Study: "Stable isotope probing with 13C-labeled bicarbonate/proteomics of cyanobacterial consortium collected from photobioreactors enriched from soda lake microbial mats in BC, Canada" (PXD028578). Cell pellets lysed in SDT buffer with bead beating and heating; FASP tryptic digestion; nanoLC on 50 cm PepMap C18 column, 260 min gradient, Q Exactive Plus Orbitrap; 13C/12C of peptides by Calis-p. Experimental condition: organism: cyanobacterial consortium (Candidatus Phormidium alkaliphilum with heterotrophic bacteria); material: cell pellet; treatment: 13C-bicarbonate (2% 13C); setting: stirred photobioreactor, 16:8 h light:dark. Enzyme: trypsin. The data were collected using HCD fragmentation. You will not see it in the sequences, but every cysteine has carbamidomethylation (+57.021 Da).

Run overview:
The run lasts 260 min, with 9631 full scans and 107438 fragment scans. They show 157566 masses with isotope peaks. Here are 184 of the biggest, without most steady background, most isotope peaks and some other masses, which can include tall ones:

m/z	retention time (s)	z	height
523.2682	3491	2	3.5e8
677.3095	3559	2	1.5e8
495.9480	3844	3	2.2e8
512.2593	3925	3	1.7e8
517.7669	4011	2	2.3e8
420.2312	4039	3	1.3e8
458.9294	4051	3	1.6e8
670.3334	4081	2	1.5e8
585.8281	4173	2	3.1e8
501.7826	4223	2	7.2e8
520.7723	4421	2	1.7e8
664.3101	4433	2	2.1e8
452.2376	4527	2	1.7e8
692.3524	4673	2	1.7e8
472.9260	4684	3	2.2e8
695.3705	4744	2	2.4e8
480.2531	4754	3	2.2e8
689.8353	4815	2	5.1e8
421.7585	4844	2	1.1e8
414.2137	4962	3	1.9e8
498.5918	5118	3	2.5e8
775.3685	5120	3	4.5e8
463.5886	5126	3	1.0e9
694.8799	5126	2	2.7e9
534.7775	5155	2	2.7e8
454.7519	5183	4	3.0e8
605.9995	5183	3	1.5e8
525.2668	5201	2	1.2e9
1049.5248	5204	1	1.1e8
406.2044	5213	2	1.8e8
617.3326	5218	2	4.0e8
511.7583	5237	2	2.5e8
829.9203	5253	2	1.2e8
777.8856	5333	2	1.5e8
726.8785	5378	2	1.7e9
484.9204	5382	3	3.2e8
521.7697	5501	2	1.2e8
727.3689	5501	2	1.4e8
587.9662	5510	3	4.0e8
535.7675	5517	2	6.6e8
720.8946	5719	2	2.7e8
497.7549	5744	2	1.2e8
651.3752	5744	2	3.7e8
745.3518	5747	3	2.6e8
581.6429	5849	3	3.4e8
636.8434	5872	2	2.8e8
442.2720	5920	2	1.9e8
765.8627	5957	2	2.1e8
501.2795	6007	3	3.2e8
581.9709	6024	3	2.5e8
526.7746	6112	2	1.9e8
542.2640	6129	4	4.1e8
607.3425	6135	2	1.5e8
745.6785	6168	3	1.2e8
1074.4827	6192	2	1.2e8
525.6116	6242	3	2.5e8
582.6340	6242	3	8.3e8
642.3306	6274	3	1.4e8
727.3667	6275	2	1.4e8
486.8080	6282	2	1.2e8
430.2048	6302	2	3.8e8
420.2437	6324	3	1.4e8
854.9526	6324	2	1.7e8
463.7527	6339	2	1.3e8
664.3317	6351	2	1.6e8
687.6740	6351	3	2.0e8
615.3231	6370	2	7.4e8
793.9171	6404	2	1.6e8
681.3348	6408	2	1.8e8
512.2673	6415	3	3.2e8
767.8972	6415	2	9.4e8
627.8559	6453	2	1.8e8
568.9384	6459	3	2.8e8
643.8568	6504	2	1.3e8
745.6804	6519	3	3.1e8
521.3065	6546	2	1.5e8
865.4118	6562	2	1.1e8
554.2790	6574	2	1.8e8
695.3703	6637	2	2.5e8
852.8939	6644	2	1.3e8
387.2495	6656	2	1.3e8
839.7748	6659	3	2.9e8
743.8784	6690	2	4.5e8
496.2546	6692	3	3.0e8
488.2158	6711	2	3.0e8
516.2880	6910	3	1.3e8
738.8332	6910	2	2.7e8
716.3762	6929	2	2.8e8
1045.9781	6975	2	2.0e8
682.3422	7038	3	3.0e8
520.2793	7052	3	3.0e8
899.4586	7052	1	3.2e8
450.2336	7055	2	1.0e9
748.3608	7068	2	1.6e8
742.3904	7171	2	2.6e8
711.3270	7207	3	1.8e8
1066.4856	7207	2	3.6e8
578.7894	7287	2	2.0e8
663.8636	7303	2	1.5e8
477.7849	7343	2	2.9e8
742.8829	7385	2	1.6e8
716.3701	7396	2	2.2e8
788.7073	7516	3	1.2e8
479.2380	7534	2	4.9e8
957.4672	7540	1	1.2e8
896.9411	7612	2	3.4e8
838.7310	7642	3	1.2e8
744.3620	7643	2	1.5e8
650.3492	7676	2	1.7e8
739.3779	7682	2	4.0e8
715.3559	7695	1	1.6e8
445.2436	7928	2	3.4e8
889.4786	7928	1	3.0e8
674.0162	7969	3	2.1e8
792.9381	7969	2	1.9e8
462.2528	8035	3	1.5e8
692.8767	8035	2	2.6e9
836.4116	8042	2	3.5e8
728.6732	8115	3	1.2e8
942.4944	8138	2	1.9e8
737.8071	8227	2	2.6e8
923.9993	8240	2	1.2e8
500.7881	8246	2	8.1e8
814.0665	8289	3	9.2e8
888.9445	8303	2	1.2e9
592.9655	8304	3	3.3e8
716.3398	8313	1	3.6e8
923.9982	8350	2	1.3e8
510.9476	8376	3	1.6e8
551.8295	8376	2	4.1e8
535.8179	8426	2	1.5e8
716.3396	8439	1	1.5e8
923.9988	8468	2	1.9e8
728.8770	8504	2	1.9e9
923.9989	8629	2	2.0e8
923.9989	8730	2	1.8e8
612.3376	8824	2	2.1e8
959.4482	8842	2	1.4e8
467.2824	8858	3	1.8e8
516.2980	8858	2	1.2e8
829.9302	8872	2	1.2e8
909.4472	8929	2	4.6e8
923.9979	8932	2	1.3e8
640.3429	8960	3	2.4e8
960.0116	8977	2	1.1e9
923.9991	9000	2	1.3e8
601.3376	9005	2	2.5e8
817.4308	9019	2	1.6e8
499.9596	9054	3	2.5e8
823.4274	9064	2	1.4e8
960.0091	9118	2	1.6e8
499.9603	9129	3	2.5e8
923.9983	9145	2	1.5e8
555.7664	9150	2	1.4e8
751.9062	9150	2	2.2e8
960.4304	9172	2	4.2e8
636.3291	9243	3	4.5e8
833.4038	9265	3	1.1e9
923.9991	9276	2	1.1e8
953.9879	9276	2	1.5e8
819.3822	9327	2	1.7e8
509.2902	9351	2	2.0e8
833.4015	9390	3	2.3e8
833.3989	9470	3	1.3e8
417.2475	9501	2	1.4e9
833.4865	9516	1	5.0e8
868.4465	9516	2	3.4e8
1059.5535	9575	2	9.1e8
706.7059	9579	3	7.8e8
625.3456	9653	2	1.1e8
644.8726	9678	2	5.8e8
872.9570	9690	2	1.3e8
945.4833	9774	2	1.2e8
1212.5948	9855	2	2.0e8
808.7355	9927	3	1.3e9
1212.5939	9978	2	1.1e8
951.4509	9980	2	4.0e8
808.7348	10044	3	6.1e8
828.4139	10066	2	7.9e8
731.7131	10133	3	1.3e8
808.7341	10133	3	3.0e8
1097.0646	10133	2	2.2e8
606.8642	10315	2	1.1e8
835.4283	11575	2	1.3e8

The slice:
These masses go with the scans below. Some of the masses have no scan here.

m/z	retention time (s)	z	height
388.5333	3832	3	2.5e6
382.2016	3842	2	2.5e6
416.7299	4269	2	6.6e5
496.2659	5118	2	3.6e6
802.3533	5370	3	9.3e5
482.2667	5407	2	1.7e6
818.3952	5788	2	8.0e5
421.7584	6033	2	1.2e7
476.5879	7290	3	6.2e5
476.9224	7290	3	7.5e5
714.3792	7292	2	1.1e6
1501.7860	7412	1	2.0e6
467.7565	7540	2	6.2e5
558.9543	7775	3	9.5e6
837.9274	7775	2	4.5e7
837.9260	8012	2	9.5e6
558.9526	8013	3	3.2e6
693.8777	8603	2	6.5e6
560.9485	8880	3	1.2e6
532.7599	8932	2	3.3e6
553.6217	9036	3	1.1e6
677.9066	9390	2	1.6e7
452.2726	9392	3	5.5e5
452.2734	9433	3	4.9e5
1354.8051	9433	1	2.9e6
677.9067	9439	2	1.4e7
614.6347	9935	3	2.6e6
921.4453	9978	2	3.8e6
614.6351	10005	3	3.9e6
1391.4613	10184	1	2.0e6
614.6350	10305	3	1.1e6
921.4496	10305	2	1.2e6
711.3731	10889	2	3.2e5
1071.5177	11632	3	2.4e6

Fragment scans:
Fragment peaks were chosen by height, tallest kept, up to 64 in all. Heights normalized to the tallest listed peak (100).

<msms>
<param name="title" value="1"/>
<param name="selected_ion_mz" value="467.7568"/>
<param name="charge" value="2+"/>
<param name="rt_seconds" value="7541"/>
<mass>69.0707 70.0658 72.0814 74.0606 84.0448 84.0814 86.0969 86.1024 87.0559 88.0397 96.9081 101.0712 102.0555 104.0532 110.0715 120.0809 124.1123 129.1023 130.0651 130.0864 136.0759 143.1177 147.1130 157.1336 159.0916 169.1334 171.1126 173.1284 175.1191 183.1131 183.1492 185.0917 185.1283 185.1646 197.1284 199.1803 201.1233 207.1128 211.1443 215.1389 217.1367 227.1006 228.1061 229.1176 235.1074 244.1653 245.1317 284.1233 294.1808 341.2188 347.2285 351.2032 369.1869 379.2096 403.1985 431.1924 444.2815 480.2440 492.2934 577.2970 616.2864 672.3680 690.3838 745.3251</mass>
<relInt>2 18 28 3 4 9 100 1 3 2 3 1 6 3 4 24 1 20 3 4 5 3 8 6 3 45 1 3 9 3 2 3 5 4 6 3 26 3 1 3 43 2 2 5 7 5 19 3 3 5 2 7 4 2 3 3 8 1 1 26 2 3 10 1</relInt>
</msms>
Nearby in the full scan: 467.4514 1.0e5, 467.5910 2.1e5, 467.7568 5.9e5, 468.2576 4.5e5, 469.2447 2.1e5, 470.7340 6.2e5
First choice: LMLPEGFK [near certain, 99%]
Labelled peaks: y(1) +K 147.1130; y(2) +F 294.1808; y(3) +G 351.2032; y(4) +E 480.2440; y(5) +P 577.2970; y(6) +L 690.3838; b(2) +LM 245.1317; y(1)-H2O 129.1023; y(1)-NH3 130.0864; y(6)-H2O 672.3680; a(2) 217.1367; internal-LP-CO 183.1492; internal-LP 211.1443; internal-PE 227.1006; internal-PEG 284.1233; internal-PEGF 431.1924; imm P 70.0658; imm E-H2O 84.0448; imm K-NH3 84.0814; imm L/I 86.0969; imm E 102.0555; imm M 104.0532; imm F 120.0809

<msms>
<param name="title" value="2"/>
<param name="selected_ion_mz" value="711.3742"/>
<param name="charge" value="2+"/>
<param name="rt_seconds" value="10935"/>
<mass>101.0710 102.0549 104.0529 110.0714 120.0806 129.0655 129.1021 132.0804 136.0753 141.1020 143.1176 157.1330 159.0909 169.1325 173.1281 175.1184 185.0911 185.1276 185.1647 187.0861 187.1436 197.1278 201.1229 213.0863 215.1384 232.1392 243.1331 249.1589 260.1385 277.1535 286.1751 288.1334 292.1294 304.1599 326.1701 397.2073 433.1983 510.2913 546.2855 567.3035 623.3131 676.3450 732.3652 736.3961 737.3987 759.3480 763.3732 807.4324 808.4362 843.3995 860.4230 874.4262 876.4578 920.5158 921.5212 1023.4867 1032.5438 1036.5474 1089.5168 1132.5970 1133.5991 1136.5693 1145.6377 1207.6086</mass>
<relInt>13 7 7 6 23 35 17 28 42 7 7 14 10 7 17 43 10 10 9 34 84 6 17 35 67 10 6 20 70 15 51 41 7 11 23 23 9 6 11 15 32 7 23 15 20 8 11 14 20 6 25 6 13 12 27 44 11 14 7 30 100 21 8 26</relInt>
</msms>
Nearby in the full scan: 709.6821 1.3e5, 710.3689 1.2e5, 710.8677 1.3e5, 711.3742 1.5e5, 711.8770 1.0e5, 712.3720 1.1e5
First choice: TLALYQWLEER [near certain, 99%]
Labelled peaks: y(1) +R 175.1184; y(2) +E 304.1599; y(3) +E 433.1983; y(4) +L 546.2855; y(5) +W 732.3652; y(6) +Q 860.4230; y(7) +Y 1023.4867; y(8) +L 1136.5693; y(9) +A 1207.6086; b(2) +TL 215.1384; b(3) +A 286.1751; b(7) 876.4578; y(6)-NH3 843.3995; b(2)-H2O 197.1278; a(2) 187.1436; imm Q 101.0710; imm E 102.0549; imm Y 136.0753; imm W 159.0909

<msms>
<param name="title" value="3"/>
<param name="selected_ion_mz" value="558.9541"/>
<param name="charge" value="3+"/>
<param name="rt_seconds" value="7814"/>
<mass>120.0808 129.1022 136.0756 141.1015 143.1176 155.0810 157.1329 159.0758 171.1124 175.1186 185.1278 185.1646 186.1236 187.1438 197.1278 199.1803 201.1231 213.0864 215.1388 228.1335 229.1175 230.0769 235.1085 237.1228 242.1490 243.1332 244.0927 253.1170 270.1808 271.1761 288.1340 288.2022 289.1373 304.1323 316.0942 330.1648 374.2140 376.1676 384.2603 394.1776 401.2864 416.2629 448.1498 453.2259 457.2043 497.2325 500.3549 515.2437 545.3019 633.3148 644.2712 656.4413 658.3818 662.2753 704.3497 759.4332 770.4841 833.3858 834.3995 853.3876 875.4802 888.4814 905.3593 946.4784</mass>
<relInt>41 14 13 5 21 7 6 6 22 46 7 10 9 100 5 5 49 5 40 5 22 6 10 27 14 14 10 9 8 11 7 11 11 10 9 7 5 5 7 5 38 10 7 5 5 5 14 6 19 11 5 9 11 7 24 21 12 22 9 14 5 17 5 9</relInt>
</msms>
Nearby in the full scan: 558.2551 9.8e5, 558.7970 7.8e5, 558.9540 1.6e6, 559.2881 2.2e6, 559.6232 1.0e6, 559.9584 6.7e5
First choice: TLDQGM(+15.99)AGDNVGVLLR [near certain, 99%]
Labelled peaks: y(1) +R 175.1186; y(2) +L 288.2022; y(3) +L 401.2864; y(4) +V 500.3549; y(6) +VG 656.4413; y(7) +N 770.4841; b(2) +TL 215.1388; b(3) +D 330.1648; b(5) +QG 515.2437; b(6) +M(+15.99) 662.2753; b(9) +AGD 905.3593; y(2)-NH3 271.1761; y(3)-NH3 384.2603; b(2)-H2O 197.1278; b(5)-H2O 497.2325; b(6)-H2O 644.2712; a(2) 187.1438; internal-AGD 244.0927; internal-GVL 270.1808; internal-DQGM(+15.99) 448.1498

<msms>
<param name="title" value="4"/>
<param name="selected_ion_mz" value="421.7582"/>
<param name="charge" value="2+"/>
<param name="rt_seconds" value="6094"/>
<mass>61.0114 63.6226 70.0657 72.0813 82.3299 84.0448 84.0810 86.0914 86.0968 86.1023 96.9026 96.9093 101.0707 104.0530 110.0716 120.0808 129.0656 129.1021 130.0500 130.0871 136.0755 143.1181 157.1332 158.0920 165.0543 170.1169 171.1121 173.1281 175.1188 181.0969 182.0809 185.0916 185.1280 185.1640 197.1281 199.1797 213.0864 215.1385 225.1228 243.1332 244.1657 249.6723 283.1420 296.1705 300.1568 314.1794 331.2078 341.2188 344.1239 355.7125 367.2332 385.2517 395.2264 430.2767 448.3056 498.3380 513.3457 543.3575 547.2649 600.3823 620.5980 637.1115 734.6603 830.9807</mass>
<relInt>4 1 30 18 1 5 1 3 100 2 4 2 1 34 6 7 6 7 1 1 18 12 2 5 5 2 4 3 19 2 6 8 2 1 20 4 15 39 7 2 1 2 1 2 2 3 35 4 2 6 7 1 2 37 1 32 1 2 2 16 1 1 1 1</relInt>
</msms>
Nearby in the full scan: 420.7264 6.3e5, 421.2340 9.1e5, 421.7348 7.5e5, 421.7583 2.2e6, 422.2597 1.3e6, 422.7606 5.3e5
First choice: EIGLVGVR [likely, 70%] or EIGIVGVR [long shot, 25%]
Labelled peaks (best match): y(1) +R 175.1188; y(3) +GV 331.2078; y(4) +V 430.2767; y(5) +L 543.3575; y(6) +G 600.3823; b(2) +EI 243.1332; b(3) +G 300.1568; y(1)-NH3 158.0920; y(3)-NH3 314.1794; b(2)-H2O 225.1228; b(4)-H2O 395.2264; a(2) 215.1385; internal-IG-CO 143.1181; internal-IG 171.1121; imm V 72.0813; imm E-H2O 84.0448; imm L/I 86.0968

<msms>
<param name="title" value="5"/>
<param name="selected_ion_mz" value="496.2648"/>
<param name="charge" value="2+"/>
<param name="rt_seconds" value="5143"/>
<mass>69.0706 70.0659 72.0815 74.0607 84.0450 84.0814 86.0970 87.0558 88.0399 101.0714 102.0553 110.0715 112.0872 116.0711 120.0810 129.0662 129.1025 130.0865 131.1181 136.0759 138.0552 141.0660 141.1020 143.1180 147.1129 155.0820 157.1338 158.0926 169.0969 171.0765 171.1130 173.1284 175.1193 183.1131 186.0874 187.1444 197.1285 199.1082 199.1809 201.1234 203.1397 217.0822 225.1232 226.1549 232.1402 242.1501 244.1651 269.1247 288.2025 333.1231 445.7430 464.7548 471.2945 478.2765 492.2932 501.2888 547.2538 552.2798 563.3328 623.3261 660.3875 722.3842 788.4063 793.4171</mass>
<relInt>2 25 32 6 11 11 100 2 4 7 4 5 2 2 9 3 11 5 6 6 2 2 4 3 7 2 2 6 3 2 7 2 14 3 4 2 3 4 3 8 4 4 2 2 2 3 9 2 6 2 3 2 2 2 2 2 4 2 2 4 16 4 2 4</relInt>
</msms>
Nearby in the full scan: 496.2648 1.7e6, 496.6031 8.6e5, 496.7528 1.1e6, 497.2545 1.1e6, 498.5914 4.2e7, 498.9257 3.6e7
First choice: TPAGLDYVR [near certain, 99%]
Labelled peaks: y(1) +R 175.1193; y(4) +DYV 552.2798; y(6) +GL 722.3842; y(7) +A 793.4171; y(8)(2+) +P 445.7430; b(2) +TP 199.1082; y(1)-NH3 158.0926; a(1) 74.0607; a(2) 171.1130; a(3) 242.1501; internal-AG-CO 101.0714; internal-AG 129.0662; internal-PA-CO 141.1020; internal-PA 169.0969; imm P 70.0659; imm V 72.0815; imm L/I 86.0970; imm D 88.0399; imm R-NH3 112.0872; imm Y 136.0759

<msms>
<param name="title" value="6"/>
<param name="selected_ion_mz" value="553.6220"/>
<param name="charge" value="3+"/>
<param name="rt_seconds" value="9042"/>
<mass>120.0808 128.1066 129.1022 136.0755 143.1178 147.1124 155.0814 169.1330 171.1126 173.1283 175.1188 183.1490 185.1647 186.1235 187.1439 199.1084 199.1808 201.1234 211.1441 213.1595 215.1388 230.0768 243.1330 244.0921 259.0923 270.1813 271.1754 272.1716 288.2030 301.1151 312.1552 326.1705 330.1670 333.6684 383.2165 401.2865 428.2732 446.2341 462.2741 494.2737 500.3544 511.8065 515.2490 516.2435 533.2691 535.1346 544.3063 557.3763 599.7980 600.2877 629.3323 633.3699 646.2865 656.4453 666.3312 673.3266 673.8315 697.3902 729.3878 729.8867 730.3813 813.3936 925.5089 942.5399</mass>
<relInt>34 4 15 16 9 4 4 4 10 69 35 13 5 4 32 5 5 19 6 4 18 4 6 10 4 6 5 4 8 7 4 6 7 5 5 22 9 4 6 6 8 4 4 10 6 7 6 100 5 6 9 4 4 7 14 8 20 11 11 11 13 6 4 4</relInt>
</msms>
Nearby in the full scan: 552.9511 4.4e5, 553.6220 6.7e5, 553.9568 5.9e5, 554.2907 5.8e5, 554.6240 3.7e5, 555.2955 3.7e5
Relative to scan 3, this peptide measures about 16.00 Da lighter. Recurring here: scan 3's b(2), b(3), b(5), y(1), y(2), y(3), y(4) and y(6). Moved by the same mass: scan 3's b(6) to 646.2865.
First choice: TLDQGMAGDNVGVLLR [near certain, 99%]
Labelled peaks: y(1) +R 175.1188; y(2) +L 288.2030; y(3) +L 401.2865; y(4) +V 500.3544; y(5) +G 557.3763; y(6) +V 656.4453; y(9) +GDN 942.5399; b(2) +TL 215.1388; b(3) +D 330.1670; b(5) +QG 515.2490; b(6) +M 646.2865; y(2)-NH3 271.1754; y(9)-NH3 925.5089; b(3)-H2O 312.1552; a(2) 187.1439; internal-AGD 244.0921; internal-GVL 270.1813; internal-DQG 301.1151

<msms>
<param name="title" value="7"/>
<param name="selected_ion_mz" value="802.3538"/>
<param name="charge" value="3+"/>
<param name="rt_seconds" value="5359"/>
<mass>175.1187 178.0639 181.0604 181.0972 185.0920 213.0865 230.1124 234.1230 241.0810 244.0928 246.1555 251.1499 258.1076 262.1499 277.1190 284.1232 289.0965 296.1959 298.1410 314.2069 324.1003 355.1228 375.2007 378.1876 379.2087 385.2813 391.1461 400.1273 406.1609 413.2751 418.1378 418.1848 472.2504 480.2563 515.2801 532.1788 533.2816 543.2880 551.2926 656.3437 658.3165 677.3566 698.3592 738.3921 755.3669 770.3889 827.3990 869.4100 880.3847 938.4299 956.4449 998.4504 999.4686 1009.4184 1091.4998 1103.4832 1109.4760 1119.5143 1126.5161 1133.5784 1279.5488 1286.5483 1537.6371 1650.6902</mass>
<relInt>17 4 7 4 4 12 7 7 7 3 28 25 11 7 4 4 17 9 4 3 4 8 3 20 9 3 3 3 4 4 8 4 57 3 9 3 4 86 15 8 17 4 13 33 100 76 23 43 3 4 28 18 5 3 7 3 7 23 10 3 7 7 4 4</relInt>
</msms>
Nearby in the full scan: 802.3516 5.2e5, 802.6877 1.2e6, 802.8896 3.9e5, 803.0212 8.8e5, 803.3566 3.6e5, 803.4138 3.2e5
First choice: no confident match

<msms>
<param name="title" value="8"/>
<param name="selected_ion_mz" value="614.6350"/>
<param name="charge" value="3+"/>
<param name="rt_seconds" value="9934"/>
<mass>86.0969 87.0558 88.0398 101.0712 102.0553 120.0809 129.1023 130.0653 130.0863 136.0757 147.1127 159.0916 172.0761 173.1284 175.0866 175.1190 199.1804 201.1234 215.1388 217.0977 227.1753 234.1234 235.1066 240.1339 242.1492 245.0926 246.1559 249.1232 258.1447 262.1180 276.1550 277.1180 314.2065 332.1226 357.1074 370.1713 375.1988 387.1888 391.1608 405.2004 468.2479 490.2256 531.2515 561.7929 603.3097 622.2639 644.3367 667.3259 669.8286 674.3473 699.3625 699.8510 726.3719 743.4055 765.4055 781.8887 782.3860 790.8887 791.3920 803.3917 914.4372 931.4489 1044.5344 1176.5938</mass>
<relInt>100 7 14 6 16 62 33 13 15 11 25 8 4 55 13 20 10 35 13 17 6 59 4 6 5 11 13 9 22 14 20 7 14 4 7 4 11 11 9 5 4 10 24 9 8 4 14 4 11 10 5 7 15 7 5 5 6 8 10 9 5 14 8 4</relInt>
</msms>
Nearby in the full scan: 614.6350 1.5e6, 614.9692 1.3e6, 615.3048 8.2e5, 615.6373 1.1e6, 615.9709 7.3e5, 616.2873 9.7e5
First choice: NFEITDAIRDYVEEK [near certain, 99%]
Labelled peaks: y(1) +K 147.1127; y(2) +E 276.1550; y(3) +E 405.2004; y(5) +YV 667.3259; y(9)(2+) 561.7929; y(12)(2+) +ITD 726.3719; y(13)(2+) +E 790.8887; b(2) +NF 262.1180; b(3) +E 391.1608; y(1)-H2O 129.1023; y(1)-NH3 130.0863; y(2)-H2O 258.1447; y(3)-H2O 387.1888; y(13)-H2O(2+) 781.8887; y(13)-NH3(2+) 782.3860; b(2)-NH3 245.0926; a(1) 87.0558; a(2) 234.1234; internal-IT 215.1388; internal-FE-CO 249.1232; internal-FE 277.1180; imm L/I 86.0969; imm D 88.0398; imm E 102.0553; imm F 120.0809; imm Y 136.0757; y(13)(2+) M+1 791.3920

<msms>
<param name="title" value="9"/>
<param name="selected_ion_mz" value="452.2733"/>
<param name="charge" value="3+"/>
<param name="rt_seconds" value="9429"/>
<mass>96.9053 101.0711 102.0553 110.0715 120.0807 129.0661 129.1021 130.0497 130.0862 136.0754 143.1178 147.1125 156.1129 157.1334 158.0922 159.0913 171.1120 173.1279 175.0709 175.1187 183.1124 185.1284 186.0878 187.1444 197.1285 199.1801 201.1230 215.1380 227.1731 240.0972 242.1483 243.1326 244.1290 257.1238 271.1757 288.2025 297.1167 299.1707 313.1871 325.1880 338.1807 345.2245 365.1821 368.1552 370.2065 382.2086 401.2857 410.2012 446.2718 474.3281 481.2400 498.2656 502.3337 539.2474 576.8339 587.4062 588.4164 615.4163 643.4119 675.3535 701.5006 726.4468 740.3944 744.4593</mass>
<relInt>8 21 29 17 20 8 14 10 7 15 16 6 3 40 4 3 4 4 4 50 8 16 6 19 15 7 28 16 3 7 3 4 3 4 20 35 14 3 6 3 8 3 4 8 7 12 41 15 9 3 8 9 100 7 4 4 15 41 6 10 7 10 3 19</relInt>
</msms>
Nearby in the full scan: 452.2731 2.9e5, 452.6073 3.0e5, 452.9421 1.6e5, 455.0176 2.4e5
First choice: ALQGAGLEITLIR [near certain, 99%]
Labelled peaks: y(1) +R 175.1187; y(2) +I 288.2025; y(3) +L 401.2857; y(4) +T 502.3337; y(5) +I 615.4163; y(6) +E 744.4593; b(2) +AL 185.1284; b(3) +Q 313.1871; b(4) +G 370.2065; b(6) +AG 498.2656; b(8) +LE 740.3944; y(1)-NH3 158.0922; y(2)-NH3 271.1757; y(6)-H2O 726.4468; y(11)-H2O(2+) 576.8339; b(6)-NH3 481.2400; a(2) 157.1334; p-H2O(3+) 446.2718; internal-GA 129.0661; internal-GL-CO 143.1178; internal-GL 171.1120; internal-QG 186.0878; internal-IT-CO 187.1444; internal-IT-H2O 197.1285; internal-LI-CO 199.1801; internal-IT 215.1380; internal-LI 227.1731; internal-LQ 242.1483; internal-LE 243.1326; internal-QGA 257.1238; internal-LQG 299.1707; imm Q 101.0711; imm E 102.0553

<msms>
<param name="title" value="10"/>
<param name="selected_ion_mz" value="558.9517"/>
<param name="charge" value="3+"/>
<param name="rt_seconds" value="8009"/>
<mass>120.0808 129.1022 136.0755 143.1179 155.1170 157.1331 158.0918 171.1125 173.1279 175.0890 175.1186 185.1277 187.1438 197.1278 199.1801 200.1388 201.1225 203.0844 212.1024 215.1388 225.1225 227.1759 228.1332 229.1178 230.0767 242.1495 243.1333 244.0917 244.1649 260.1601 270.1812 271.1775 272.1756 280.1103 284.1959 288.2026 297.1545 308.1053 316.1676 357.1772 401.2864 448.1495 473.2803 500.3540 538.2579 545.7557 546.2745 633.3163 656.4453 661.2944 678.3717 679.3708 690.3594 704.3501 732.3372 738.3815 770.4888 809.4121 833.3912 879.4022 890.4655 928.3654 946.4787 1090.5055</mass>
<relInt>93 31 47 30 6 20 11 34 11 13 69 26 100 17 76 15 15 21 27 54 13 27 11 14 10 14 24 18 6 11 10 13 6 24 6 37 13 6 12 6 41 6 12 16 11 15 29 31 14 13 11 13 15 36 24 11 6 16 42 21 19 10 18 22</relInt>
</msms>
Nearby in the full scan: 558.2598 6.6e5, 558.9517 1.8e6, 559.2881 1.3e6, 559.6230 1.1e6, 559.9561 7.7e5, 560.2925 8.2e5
The same precursor as scan 3, but 3 min later. The peaks in common include that scan's b(2), y(1), y(2), y(3), y(4), y(6) and y(7).
First choice: TLDQGM(+15.99)AGDNVGVLLR [very likely, 90%]
Labelled peaks: y(1) +R 175.1186; y(2) +L 288.2026; y(3) +L 401.2864; y(4) +V 500.3540; y(6) +VG 656.4453; y(7) +N 770.4888; b(2) +TL 215.1388; y(1)-NH3 158.0918; y(2)-NH3 271.1775; b(2)-H2O 197.1278; a(2) 187.1438; internal-AGD 244.0917; internal-GVL 270.1812; internal-LDQ 357.1772; internal-DQGM(+15.99) 448.1495

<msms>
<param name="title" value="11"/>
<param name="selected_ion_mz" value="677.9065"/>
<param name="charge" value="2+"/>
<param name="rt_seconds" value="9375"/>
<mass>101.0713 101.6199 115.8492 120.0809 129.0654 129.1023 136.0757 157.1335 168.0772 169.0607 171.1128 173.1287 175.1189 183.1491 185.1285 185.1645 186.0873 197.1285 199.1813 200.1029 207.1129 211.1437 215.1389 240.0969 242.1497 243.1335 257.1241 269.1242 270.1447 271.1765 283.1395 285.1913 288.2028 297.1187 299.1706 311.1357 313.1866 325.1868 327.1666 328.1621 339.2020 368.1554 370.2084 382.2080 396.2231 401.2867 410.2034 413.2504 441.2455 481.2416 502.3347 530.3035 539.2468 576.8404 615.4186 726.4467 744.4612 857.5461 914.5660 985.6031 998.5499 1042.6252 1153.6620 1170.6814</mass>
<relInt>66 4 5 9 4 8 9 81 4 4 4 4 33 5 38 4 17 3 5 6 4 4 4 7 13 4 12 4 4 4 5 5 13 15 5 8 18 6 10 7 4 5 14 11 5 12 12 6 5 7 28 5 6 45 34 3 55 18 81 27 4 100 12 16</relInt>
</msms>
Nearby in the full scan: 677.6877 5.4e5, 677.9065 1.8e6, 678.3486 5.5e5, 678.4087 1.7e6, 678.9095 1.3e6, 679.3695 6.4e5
Same neutral mass as scan 9, in a different charge state. Recurring here: scan 9's b(3), b(4), y(1), y(2), y(3), y(4), y(5) and y(6).
First choice: ALQGAGLEITLIR [near certain, 99%]
Labelled peaks: y(1) +R 175.1189; y(2) +I 288.2028; y(3) +L 401.2867; y(4) +T 502.3347; y(5) +I 615.4186; y(6) +E 744.4612; y(7) +L 857.5461; y(8) +G 914.5660; y(9) +A 985.6031; y(10) +G 1042.6252; y(11) +Q 1170.6814; b(2) +AL 185.1285; b(3) +Q 313.1866; b(4) +G 370.2084; b(5) +A 441.2455; y(2)-NH3 271.1765; y(6)-H2O 726.4467; y(11)-NH3 1153.6620; y(11)-H2O(2+) 576.8404; b(6)-NH3 481.2416; a(2) 157.1335; a(3) 285.1913; a(5) 413.2504; internal-GA 129.0654; internal-GL 171.1128; internal-QG 186.0873; internal-IT-H2O 197.1285; internal-IT 215.1389; internal-LQ 242.1497; internal-LE 243.1335; internal-QGA 257.1241; internal-LQG 299.1706; imm Q 101.0713

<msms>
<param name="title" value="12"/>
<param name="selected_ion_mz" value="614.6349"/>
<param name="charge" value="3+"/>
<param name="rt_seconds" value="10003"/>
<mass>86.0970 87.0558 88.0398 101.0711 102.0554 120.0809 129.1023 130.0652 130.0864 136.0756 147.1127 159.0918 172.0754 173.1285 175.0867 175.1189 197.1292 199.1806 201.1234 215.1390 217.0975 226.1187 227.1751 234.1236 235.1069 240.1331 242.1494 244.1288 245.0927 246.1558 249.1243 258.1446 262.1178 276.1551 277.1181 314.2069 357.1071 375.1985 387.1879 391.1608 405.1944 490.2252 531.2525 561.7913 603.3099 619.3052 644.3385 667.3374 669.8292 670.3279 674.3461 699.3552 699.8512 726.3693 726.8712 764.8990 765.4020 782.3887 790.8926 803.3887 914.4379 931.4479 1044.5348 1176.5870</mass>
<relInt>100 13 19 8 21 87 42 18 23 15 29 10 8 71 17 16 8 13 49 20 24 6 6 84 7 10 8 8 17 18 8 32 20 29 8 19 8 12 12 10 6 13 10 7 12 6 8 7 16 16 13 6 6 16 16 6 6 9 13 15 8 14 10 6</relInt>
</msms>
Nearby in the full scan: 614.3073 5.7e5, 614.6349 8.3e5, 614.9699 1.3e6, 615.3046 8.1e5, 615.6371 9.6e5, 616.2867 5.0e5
Same precursor as scan 8. Shared peaks include scan 8's b(2), b(3), y(1), y(2), y(3), y(9)(2+), y(12)(2+) and y(13)(2+).
First choice: NFEITDAIRDYVEEK [near certain, 99%]
Labelled peaks: y(1) +K 147.1127; y(2) +E 276.1551; y(3) +E 405.1944; y(9)(2+) 561.7913; y(10)(2+) +D 619.3052; y(12)(2+) +IT 726.3693; y(13)(2+) +E 790.8926; b(2) +NF 262.1178; b(3) +E 391.1608; y(1)-H2O 129.1023; y(1)-NH3 130.0864; y(2)-H2O 258.1446; y(3)-H2O 387.1879; b(2)-NH3 245.0927; a(1) 87.0558; a(2) 234.1236; internal-IT-H2O 197.1292; internal-IT 215.1390; internal-FE-CO 249.1243; internal-FE 277.1181; imm L/I 86.0970; imm D 88.0398; imm E 102.0554; imm F 120.0809; imm Y 136.0756; y(12)(2+) M+1 726.8712

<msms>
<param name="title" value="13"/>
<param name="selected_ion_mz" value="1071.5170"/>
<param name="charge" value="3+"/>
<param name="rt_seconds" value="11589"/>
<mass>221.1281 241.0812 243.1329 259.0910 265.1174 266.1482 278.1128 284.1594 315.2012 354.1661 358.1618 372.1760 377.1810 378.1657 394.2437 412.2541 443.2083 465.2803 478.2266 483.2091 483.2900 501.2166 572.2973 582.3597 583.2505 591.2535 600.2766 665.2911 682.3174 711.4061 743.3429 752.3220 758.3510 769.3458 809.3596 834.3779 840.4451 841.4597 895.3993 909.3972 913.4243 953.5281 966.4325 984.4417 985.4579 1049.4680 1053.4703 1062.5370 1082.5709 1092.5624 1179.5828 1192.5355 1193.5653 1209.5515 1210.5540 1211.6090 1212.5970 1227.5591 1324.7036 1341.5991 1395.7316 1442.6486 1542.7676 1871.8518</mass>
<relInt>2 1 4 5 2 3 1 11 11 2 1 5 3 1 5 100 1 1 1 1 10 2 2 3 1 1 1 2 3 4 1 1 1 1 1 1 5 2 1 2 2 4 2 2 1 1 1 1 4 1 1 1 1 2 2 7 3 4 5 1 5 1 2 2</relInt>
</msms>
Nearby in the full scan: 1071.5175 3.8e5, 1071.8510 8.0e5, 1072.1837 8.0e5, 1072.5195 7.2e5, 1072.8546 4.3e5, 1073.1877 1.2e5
First choice: no confident match

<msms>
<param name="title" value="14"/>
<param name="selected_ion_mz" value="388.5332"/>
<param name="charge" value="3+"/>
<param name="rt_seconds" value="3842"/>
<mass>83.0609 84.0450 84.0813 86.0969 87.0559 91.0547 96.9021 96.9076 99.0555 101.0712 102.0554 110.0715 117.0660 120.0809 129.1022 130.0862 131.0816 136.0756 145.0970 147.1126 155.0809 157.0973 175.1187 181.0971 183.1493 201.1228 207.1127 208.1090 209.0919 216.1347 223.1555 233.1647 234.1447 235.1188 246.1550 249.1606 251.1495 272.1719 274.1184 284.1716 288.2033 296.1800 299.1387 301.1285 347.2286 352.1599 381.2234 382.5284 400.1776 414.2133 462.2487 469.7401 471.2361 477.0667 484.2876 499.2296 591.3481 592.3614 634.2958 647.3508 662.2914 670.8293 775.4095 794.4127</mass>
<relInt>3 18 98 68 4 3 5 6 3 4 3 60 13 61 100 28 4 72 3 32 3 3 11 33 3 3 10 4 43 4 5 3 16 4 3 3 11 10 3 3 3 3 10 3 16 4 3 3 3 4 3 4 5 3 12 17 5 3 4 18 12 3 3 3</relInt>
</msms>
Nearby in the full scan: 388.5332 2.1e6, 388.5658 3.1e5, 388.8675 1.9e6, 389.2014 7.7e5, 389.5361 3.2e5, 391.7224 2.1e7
First choice: QPGSFYHLSK [near certain, 99%]
Labelled peaks: y(1) +K 147.1126; y(2) +S 234.1447; y(3) +L 347.2286; y(4) +H 484.2876; y(5) +Y 647.3508; y(6) +F 794.4127; y(8)(2+) +GS 469.7401; y(1)-H2O 129.1022; y(1)-NH3 130.0862; y(2)-H2O 216.1347; b(2)-H2O 208.1090; b(2)-NH3 209.0919; b(4)-H2O 352.1599; b(5)-H2O 499.2296; b(6)-H2O 662.2914; b(7)-H2O(2+) 400.1776; a(1) 101.0712; p-H2O(3+) 382.5284; internal-PG 155.0809; internal-LS 201.1228; internal-HL-CO 223.1555; internal-HL 251.1495; internal-YH 301.1285; internal-YHL 414.2133; imm Q-NH3 84.0450; imm K-NH3 84.0813; imm L/I 86.0969; imm H 110.0715; imm F 120.0809; imm Y 136.0756

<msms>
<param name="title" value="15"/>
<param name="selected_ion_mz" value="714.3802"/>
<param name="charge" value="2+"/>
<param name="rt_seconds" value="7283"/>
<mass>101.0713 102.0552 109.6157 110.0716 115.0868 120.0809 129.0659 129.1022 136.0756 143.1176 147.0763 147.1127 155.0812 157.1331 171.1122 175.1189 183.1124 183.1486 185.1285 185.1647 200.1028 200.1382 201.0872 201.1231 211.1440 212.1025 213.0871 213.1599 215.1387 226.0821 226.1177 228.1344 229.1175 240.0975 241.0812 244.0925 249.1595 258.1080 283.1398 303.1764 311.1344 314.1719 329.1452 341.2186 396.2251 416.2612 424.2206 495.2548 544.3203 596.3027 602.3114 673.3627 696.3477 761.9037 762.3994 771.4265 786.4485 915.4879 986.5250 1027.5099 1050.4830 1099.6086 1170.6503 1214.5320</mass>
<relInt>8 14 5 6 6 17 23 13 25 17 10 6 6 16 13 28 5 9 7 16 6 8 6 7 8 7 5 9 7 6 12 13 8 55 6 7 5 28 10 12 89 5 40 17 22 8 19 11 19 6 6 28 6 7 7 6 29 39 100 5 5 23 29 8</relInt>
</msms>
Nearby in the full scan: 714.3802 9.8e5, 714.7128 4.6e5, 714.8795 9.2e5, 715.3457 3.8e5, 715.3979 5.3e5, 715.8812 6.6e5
First choice: EQAIAEIEQLQR [near certain, 99%]
Labelled peaks: y(1) +R 175.1189; y(2) +Q 303.1764; y(3) +L 416.2612; y(4) +Q 544.3203; y(5) +E 673.3627; y(6) +I 786.4485; y(7) +E 915.4879; y(8) +A 986.5250; y(9) +I 1099.6086; y(10) +A 1170.6503; b(2) +EQ 258.1080; b(3) +A 329.1452; b(2)-H2O 240.0975; b(2)-NH3 241.0812; b(3)-H2O 311.1344; b(4)-H2O 424.2206; b(5)-H2O 495.2548; a(1) 102.0552; internal-AI-CO 157.1331; internal-AI 185.1285; internal-QA 200.1028; internal-AE 201.0872; internal-IAE 314.1719; imm Q 101.0713

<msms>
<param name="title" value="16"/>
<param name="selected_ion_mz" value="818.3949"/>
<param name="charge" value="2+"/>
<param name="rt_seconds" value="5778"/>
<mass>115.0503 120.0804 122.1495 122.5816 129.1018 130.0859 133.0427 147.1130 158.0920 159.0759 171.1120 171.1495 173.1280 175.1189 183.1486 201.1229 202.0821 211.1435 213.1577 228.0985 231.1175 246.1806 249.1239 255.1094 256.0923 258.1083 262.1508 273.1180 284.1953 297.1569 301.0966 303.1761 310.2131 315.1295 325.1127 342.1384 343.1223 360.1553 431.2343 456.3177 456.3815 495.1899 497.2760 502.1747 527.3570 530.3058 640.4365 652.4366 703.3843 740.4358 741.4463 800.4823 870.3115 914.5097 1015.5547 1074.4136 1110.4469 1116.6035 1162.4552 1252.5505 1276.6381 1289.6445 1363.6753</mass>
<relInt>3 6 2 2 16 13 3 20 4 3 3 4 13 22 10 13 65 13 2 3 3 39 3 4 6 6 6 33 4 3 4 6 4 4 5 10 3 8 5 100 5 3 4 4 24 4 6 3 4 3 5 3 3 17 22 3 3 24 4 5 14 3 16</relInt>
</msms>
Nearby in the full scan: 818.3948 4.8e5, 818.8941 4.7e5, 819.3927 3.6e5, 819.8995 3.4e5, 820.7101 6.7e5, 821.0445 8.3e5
First choice: SNASCTTNCLAPIVK [near certain, 99%]
Labelled peaks: y(1) +K 147.1130; y(2) +V 246.1806; y(4) +PI 456.3177; y(5) +A 527.3570; y(6) +L 640.4365; y(7) +C 800.4823; y(8) +N 914.5097; y(9) +T 1015.5547; y(10) +T 1116.6035; y(11) +C 1276.6381; y(12) +S 1363.6753; b(2) +SN 202.0821; b(3) +A 273.1180; b(4) +S 360.1553; y(1)-H2O 129.1018; y(1)-NH3 130.0859; b(3)-H2O 255.1094; b(3)-NH3 256.0923; b(4)-H2O 342.1384; b(4)-NH3 343.1223; b(5)-H2O 502.1747; b(11)-H2O 1162.4552; internal-AS 159.0759; internal-PI-CO 183.1486; internal-PI 211.1435; internal-IV 213.1577; internal-PIV 310.2131; imm C(cam) 133.0427

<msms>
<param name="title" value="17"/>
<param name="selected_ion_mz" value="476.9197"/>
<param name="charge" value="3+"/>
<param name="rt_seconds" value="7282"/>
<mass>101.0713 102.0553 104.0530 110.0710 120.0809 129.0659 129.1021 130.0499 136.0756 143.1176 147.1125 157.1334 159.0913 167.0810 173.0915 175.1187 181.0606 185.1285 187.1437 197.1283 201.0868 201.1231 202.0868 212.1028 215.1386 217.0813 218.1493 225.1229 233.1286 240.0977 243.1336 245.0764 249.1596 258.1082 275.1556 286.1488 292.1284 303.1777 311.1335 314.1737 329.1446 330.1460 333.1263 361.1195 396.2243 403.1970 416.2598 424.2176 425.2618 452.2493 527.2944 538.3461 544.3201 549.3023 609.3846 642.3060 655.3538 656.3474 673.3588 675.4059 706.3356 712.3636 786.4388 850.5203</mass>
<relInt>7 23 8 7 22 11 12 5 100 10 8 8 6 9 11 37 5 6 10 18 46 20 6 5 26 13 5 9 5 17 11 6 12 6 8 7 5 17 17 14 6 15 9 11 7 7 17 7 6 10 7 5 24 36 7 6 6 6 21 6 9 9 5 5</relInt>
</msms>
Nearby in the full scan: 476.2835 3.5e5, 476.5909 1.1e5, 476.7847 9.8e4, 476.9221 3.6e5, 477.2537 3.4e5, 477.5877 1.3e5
First choice: EQAIAEIEQLQR picked at isotope +1 [near certain, 99%]
Labelled peaks: y(1) +R 175.1187; y(2) +Q 303.1777; y(3) +L 416.2598; y(4) +Q 544.3201; y(5) +E 673.3588; y(6) +I 786.4388; b(2) +EQ 258.1082; b(3) +A 329.1446; b(6) +IAE 642.3060; y(2)-NH3 286.1488; y(4)-NH3 527.2944; y(5)-H2O 655.3538; b(2)-H2O 240.0977; b(3)-H2O 311.1335; b(4)-H2O 424.2176; a(1) 102.0553; imm Q 101.0713

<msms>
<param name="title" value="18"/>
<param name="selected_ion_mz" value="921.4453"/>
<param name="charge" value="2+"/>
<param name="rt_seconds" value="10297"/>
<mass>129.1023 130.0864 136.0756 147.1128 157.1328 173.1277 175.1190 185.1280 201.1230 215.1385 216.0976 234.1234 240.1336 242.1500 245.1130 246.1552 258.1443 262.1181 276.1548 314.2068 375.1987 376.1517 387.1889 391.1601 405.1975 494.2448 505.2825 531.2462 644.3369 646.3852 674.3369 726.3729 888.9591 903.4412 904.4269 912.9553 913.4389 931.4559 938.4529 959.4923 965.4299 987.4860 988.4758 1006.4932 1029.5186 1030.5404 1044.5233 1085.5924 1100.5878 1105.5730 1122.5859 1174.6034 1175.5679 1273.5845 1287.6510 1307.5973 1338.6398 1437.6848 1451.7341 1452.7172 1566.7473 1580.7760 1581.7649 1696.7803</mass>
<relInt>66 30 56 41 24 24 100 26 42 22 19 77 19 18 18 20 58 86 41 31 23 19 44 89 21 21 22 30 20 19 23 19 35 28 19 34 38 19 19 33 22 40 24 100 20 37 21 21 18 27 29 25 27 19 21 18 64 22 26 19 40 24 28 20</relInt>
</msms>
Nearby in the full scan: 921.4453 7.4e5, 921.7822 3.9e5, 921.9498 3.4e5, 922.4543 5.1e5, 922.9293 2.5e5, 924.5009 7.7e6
Same neutral mass as scan 12, at another charge, but 5 min later. Recurring here: that scan's b(2), b(3), y(1), y(2), y(3) and y(12)(2+).
First choice: NFEITDAIRDYVEEK [near certain, 99%]
Labelled peaks: y(1) +K 147.1128; y(2) +E 276.1548; y(3) +E 405.1975; y(7) 938.4529; y(9) +AI 1122.5859; y(12) +ITD 1451.7341; y(12)(2+) 726.3729; y(13) +E 1580.7760; b(2) +NF 262.1181; b(3) +E 391.1601; b(10) 1175.5679; b(11) +Y 1338.6398; b(12) +V 1437.6848; b(13) +E 1566.7473; y(1)-H2O 129.1023; y(1)-NH3 130.0864; y(2)-H2O 258.1443; y(3)-H2O 387.1889; a(2) 234.1234; internal-AI-CO 157.1328; internal-AI 185.1280; internal-IT 215.1385; imm Y 136.0756

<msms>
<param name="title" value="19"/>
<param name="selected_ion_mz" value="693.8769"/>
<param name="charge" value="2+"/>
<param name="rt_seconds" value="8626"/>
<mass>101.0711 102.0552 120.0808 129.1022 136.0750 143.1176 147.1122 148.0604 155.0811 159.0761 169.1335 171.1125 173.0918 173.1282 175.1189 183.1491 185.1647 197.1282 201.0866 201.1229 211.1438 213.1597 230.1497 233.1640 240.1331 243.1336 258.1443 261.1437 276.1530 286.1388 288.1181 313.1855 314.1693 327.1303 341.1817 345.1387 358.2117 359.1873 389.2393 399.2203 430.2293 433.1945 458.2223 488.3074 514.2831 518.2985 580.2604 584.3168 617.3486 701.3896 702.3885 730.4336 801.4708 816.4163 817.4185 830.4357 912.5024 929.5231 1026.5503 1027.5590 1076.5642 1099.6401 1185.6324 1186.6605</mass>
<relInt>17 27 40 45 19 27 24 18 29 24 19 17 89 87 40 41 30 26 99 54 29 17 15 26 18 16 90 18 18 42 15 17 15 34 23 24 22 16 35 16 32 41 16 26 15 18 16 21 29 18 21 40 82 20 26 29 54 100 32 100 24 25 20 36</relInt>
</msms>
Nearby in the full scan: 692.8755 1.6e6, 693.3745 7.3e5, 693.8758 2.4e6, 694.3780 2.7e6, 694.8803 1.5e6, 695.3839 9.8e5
First choice: AESGIQALEVLEK [near certain, 99%]
Labelled peaks: y(1) +K 147.1122; y(2) +E 276.1530; y(3) +L 389.2393; y(4) +V 488.3074; y(5) +E 617.3486; y(6) +L 730.4336; y(7) +A 801.4708; y(8) +Q 929.5231; y(10) +GI 1099.6401; y(11) +S 1186.6605; b(2) +AE 201.0866; b(3) +S 288.1181; b(4) +G 345.1387; b(5) +I 458.2223; y(1)-H2O 129.1022; y(2)-H2O 258.1443; y(8)-NH3 912.5024; b(4)-H2O 327.1303; a(2) 173.0918; a(5) 430.2293; internal-IQA 313.1855; internal-ALE 314.1693; imm Q 101.0711; imm E 102.0552

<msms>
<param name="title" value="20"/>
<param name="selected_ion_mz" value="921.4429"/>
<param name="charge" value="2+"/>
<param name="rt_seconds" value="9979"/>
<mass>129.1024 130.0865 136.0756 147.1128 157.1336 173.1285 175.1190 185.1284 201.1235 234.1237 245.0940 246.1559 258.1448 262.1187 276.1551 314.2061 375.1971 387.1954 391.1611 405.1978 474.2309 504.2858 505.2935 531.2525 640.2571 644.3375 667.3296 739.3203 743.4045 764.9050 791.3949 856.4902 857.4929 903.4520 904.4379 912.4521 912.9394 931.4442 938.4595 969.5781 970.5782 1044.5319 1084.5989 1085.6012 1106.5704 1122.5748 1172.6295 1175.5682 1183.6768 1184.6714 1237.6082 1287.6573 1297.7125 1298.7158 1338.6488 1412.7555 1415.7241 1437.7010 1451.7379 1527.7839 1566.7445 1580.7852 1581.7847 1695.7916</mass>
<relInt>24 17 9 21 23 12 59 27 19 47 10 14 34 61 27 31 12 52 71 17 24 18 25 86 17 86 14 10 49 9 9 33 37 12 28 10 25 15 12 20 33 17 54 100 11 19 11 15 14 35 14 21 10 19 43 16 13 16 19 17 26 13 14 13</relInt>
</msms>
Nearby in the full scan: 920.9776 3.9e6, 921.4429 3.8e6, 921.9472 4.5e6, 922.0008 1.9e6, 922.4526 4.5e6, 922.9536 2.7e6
Same precursor as scan 18, but 5 min earlier. Shared peaks include scan 18's b(13), y(1), y(2), y(3), y(7), y(9), y(12) and y(13).
First choice: NFEITDAIRDYVEEK [very likely, 90%]
Labelled peaks: y(1) +K 147.1128; y(2) +E 276.1551; y(3) +E 405.1978; y(5) +YV 667.3296; y(7) +RD 938.4595; y(9) +AI 1122.5748; y(10) +D 1237.6082; y(12) +IT 1451.7379; y(13) +E 1580.7852; b(2) +NF 262.1187; b(3) +E 391.1611; b(8) 904.4379; b(10) +RD 1175.5682; b(12) +YV 1437.7010; b(13) +E 1566.7445; b(14) +E 1695.7916; y(1)-H2O 129.1024; y(1)-NH3 130.0865; y(2)-H2O 258.1448; b(2)-NH3 245.0940; a(2) 234.1237; p-H2O(2+) 912.4521; p-NH3(2+) 912.9394; imm Y 136.0756; y(13) M+1 1581.7847
Probable co-eluting peptide: LAEDNNVDLLVLGSPDR/2 at m/z 920.48, with y(1) 175.1190; b(2) 185.1284; y(3) 387.1954; y(4) 474.2309; y(5) 531.2525; y(6) 644.3375; y(7) 743.4045; y(8) 856.4902; y(9) 969.5781; y(10) 1084.5989; y(12) 1297.7125

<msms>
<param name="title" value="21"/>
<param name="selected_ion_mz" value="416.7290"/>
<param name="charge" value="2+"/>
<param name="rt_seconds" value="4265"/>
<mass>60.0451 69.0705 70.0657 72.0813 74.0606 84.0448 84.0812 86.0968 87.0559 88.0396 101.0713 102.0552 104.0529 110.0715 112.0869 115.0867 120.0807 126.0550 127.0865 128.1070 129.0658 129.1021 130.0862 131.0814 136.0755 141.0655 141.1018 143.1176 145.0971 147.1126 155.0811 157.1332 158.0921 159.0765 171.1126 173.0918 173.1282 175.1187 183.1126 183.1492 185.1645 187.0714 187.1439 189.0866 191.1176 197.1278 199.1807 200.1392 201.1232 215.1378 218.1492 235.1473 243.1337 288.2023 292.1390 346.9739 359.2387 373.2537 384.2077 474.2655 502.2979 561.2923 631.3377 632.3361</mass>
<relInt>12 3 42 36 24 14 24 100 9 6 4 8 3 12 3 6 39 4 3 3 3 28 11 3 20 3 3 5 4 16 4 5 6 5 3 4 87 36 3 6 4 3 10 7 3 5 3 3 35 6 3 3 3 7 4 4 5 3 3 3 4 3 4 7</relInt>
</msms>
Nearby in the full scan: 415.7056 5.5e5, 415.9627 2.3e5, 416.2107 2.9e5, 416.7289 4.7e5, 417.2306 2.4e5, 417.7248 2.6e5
First choice: SLASDALR [very likely, 85%] or another sequence or form [long shot, 15%]
Labelled peaks: y(1) +R 175.1187; y(2) +L 288.2023; y(3) +A 359.2387; y(4) +D 474.2655; y(5) +S 561.2923; y(6) +A 632.3361; b(2) +SL 201.1232; y(1)-NH3 158.0921; b(2)-H2O 183.1126; a(1) 60.0451; a(2) 173.1282; internal-AS-CO 131.0814; internal-AS-H2O 141.0655; internal-AS 159.0765; internal-DA 187.0714; imm L/I 86.0968; imm D 88.0396; imm R-NH3 112.0869

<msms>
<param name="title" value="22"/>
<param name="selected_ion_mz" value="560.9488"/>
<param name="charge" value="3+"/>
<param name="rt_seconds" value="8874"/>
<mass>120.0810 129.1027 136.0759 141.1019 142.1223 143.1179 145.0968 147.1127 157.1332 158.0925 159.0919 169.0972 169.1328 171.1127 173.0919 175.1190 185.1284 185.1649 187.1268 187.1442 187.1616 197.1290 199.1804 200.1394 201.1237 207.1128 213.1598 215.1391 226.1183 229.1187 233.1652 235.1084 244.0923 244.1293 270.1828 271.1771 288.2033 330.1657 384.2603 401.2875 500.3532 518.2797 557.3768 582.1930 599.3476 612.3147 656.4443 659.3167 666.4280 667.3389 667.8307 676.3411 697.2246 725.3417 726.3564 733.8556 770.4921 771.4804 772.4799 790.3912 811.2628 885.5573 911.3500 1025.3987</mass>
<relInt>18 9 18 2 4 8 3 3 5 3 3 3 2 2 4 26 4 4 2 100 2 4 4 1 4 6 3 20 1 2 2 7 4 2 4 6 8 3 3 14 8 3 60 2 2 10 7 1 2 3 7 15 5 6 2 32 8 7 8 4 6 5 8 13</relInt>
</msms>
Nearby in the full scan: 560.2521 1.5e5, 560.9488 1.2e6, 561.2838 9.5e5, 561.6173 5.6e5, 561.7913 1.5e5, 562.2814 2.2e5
Compared with scan 6, the neutral mass is about 21.98 Da heavier. The peaks in common include scan 6's b(2), b(3), y(1), y(2), y(3), y(4), y(5) and y(6).
First choice: TLDQGMAGDNVGVLLR plus a sodium ion in place of a proton (+21.982 Da), site not determined [very likely, 90%]
Labelled peaks: y(1) +R 175.1190; y(2) +L 288.2033; y(3) +L 401.2875; y(4) +V 500.3532; y(5) +G 557.3768; y(6) +V 656.4443; y(7) +N 770.4921; y(10)(2+) +AGD(+21.98) 518.2797; y(12)(2+) +GM 612.3147; y(13)(2+) +Q 676.3411; y(14)(2+) +D 733.8556; y(15)(2+) +L 790.3912; b(2) +TL 215.1391; b(3) +D 330.1657; b(9) 911.3500; b(10) +N 1025.3987; y(1)-NH3 158.0925; y(2)-NH3 271.1771; y(3)-NH3 384.2603; y(13)-H2O(2+) 667.3389; y(13)-NH3(2+) 667.8307; y(14)-NH3(2+) 725.3417; b(2)-H2O 197.1290; a(2) 187.1442; internal-VL-CO 185.1649; internal-LD-CO 201.1237; internal-VL 213.1598; internal-LD 229.1187; internal-DQ 244.0923; internal-GVL 270.1828

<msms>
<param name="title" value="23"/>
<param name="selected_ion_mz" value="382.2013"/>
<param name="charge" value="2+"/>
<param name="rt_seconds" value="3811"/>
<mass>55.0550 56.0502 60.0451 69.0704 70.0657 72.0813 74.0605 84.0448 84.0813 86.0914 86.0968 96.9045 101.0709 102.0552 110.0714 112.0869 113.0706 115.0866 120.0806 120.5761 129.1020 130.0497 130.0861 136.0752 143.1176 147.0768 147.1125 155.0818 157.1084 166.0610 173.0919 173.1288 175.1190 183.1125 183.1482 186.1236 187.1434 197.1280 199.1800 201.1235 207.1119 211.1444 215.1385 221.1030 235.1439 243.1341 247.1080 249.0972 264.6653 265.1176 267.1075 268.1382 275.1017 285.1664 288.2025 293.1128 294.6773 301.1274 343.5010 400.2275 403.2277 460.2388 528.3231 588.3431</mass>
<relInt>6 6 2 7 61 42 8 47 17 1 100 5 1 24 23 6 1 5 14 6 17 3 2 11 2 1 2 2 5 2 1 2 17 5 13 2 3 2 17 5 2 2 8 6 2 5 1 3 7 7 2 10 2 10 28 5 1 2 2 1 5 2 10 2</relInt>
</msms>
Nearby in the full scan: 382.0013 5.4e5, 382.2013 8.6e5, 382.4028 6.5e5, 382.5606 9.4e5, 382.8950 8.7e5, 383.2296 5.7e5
First choice: none found

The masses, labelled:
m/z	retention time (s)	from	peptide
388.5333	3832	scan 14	QPGSFYHLSK
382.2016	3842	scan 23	unknown
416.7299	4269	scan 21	SLASDALR
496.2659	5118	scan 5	TPAGLDYVR
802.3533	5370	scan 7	unknown
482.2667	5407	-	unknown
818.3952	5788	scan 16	SNASCTTNCLAPIVK
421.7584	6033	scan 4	EIGLVGVR (I or L uncertain)
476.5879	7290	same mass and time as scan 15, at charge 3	EQAIAEIEQLQR
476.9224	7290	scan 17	EQAIAEIEQLQR picked at isotope +1
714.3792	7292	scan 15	EQAIAEIEQLQR
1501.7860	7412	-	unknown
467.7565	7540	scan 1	LMLPEGFK
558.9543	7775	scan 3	TLDQGM(+15.99)AGDNVGVLLR
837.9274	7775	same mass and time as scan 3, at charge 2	TLDQGM(+15.99)AGDNVGVLLR
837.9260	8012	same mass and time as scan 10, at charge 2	TLDQGM(+15.99)AGDNVGVLLR
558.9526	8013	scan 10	TLDQGM(+15.99)AGDNVGVLLR
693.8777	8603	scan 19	AESGIQALEVLEK
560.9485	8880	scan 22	TLDQGMAGDNVGVLLR, carrying a sodium ion in place of a proton (+21.982 Da) at an undetermined site
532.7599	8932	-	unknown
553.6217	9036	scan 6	TLDQGMAGDNVGVLLR
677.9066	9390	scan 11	ALQGAGLEITLIR
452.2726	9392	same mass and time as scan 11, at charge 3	ALQGAGLEITLIR
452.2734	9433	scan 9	ALQGAGLEITLIR
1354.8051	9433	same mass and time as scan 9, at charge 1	ALQGAGLEITLIR
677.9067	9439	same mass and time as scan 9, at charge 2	ALQGAGLEITLIR
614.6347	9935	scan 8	NFEITDAIRDYVEEK
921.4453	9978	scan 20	NFEITDAIRDYVEEK
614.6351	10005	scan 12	NFEITDAIRDYVEEK
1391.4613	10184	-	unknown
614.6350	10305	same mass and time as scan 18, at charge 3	NFEITDAIRDYVEEK
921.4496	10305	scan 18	NFEITDAIRDYVEEK
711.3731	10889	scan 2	TLALYQWLEER
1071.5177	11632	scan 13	unknown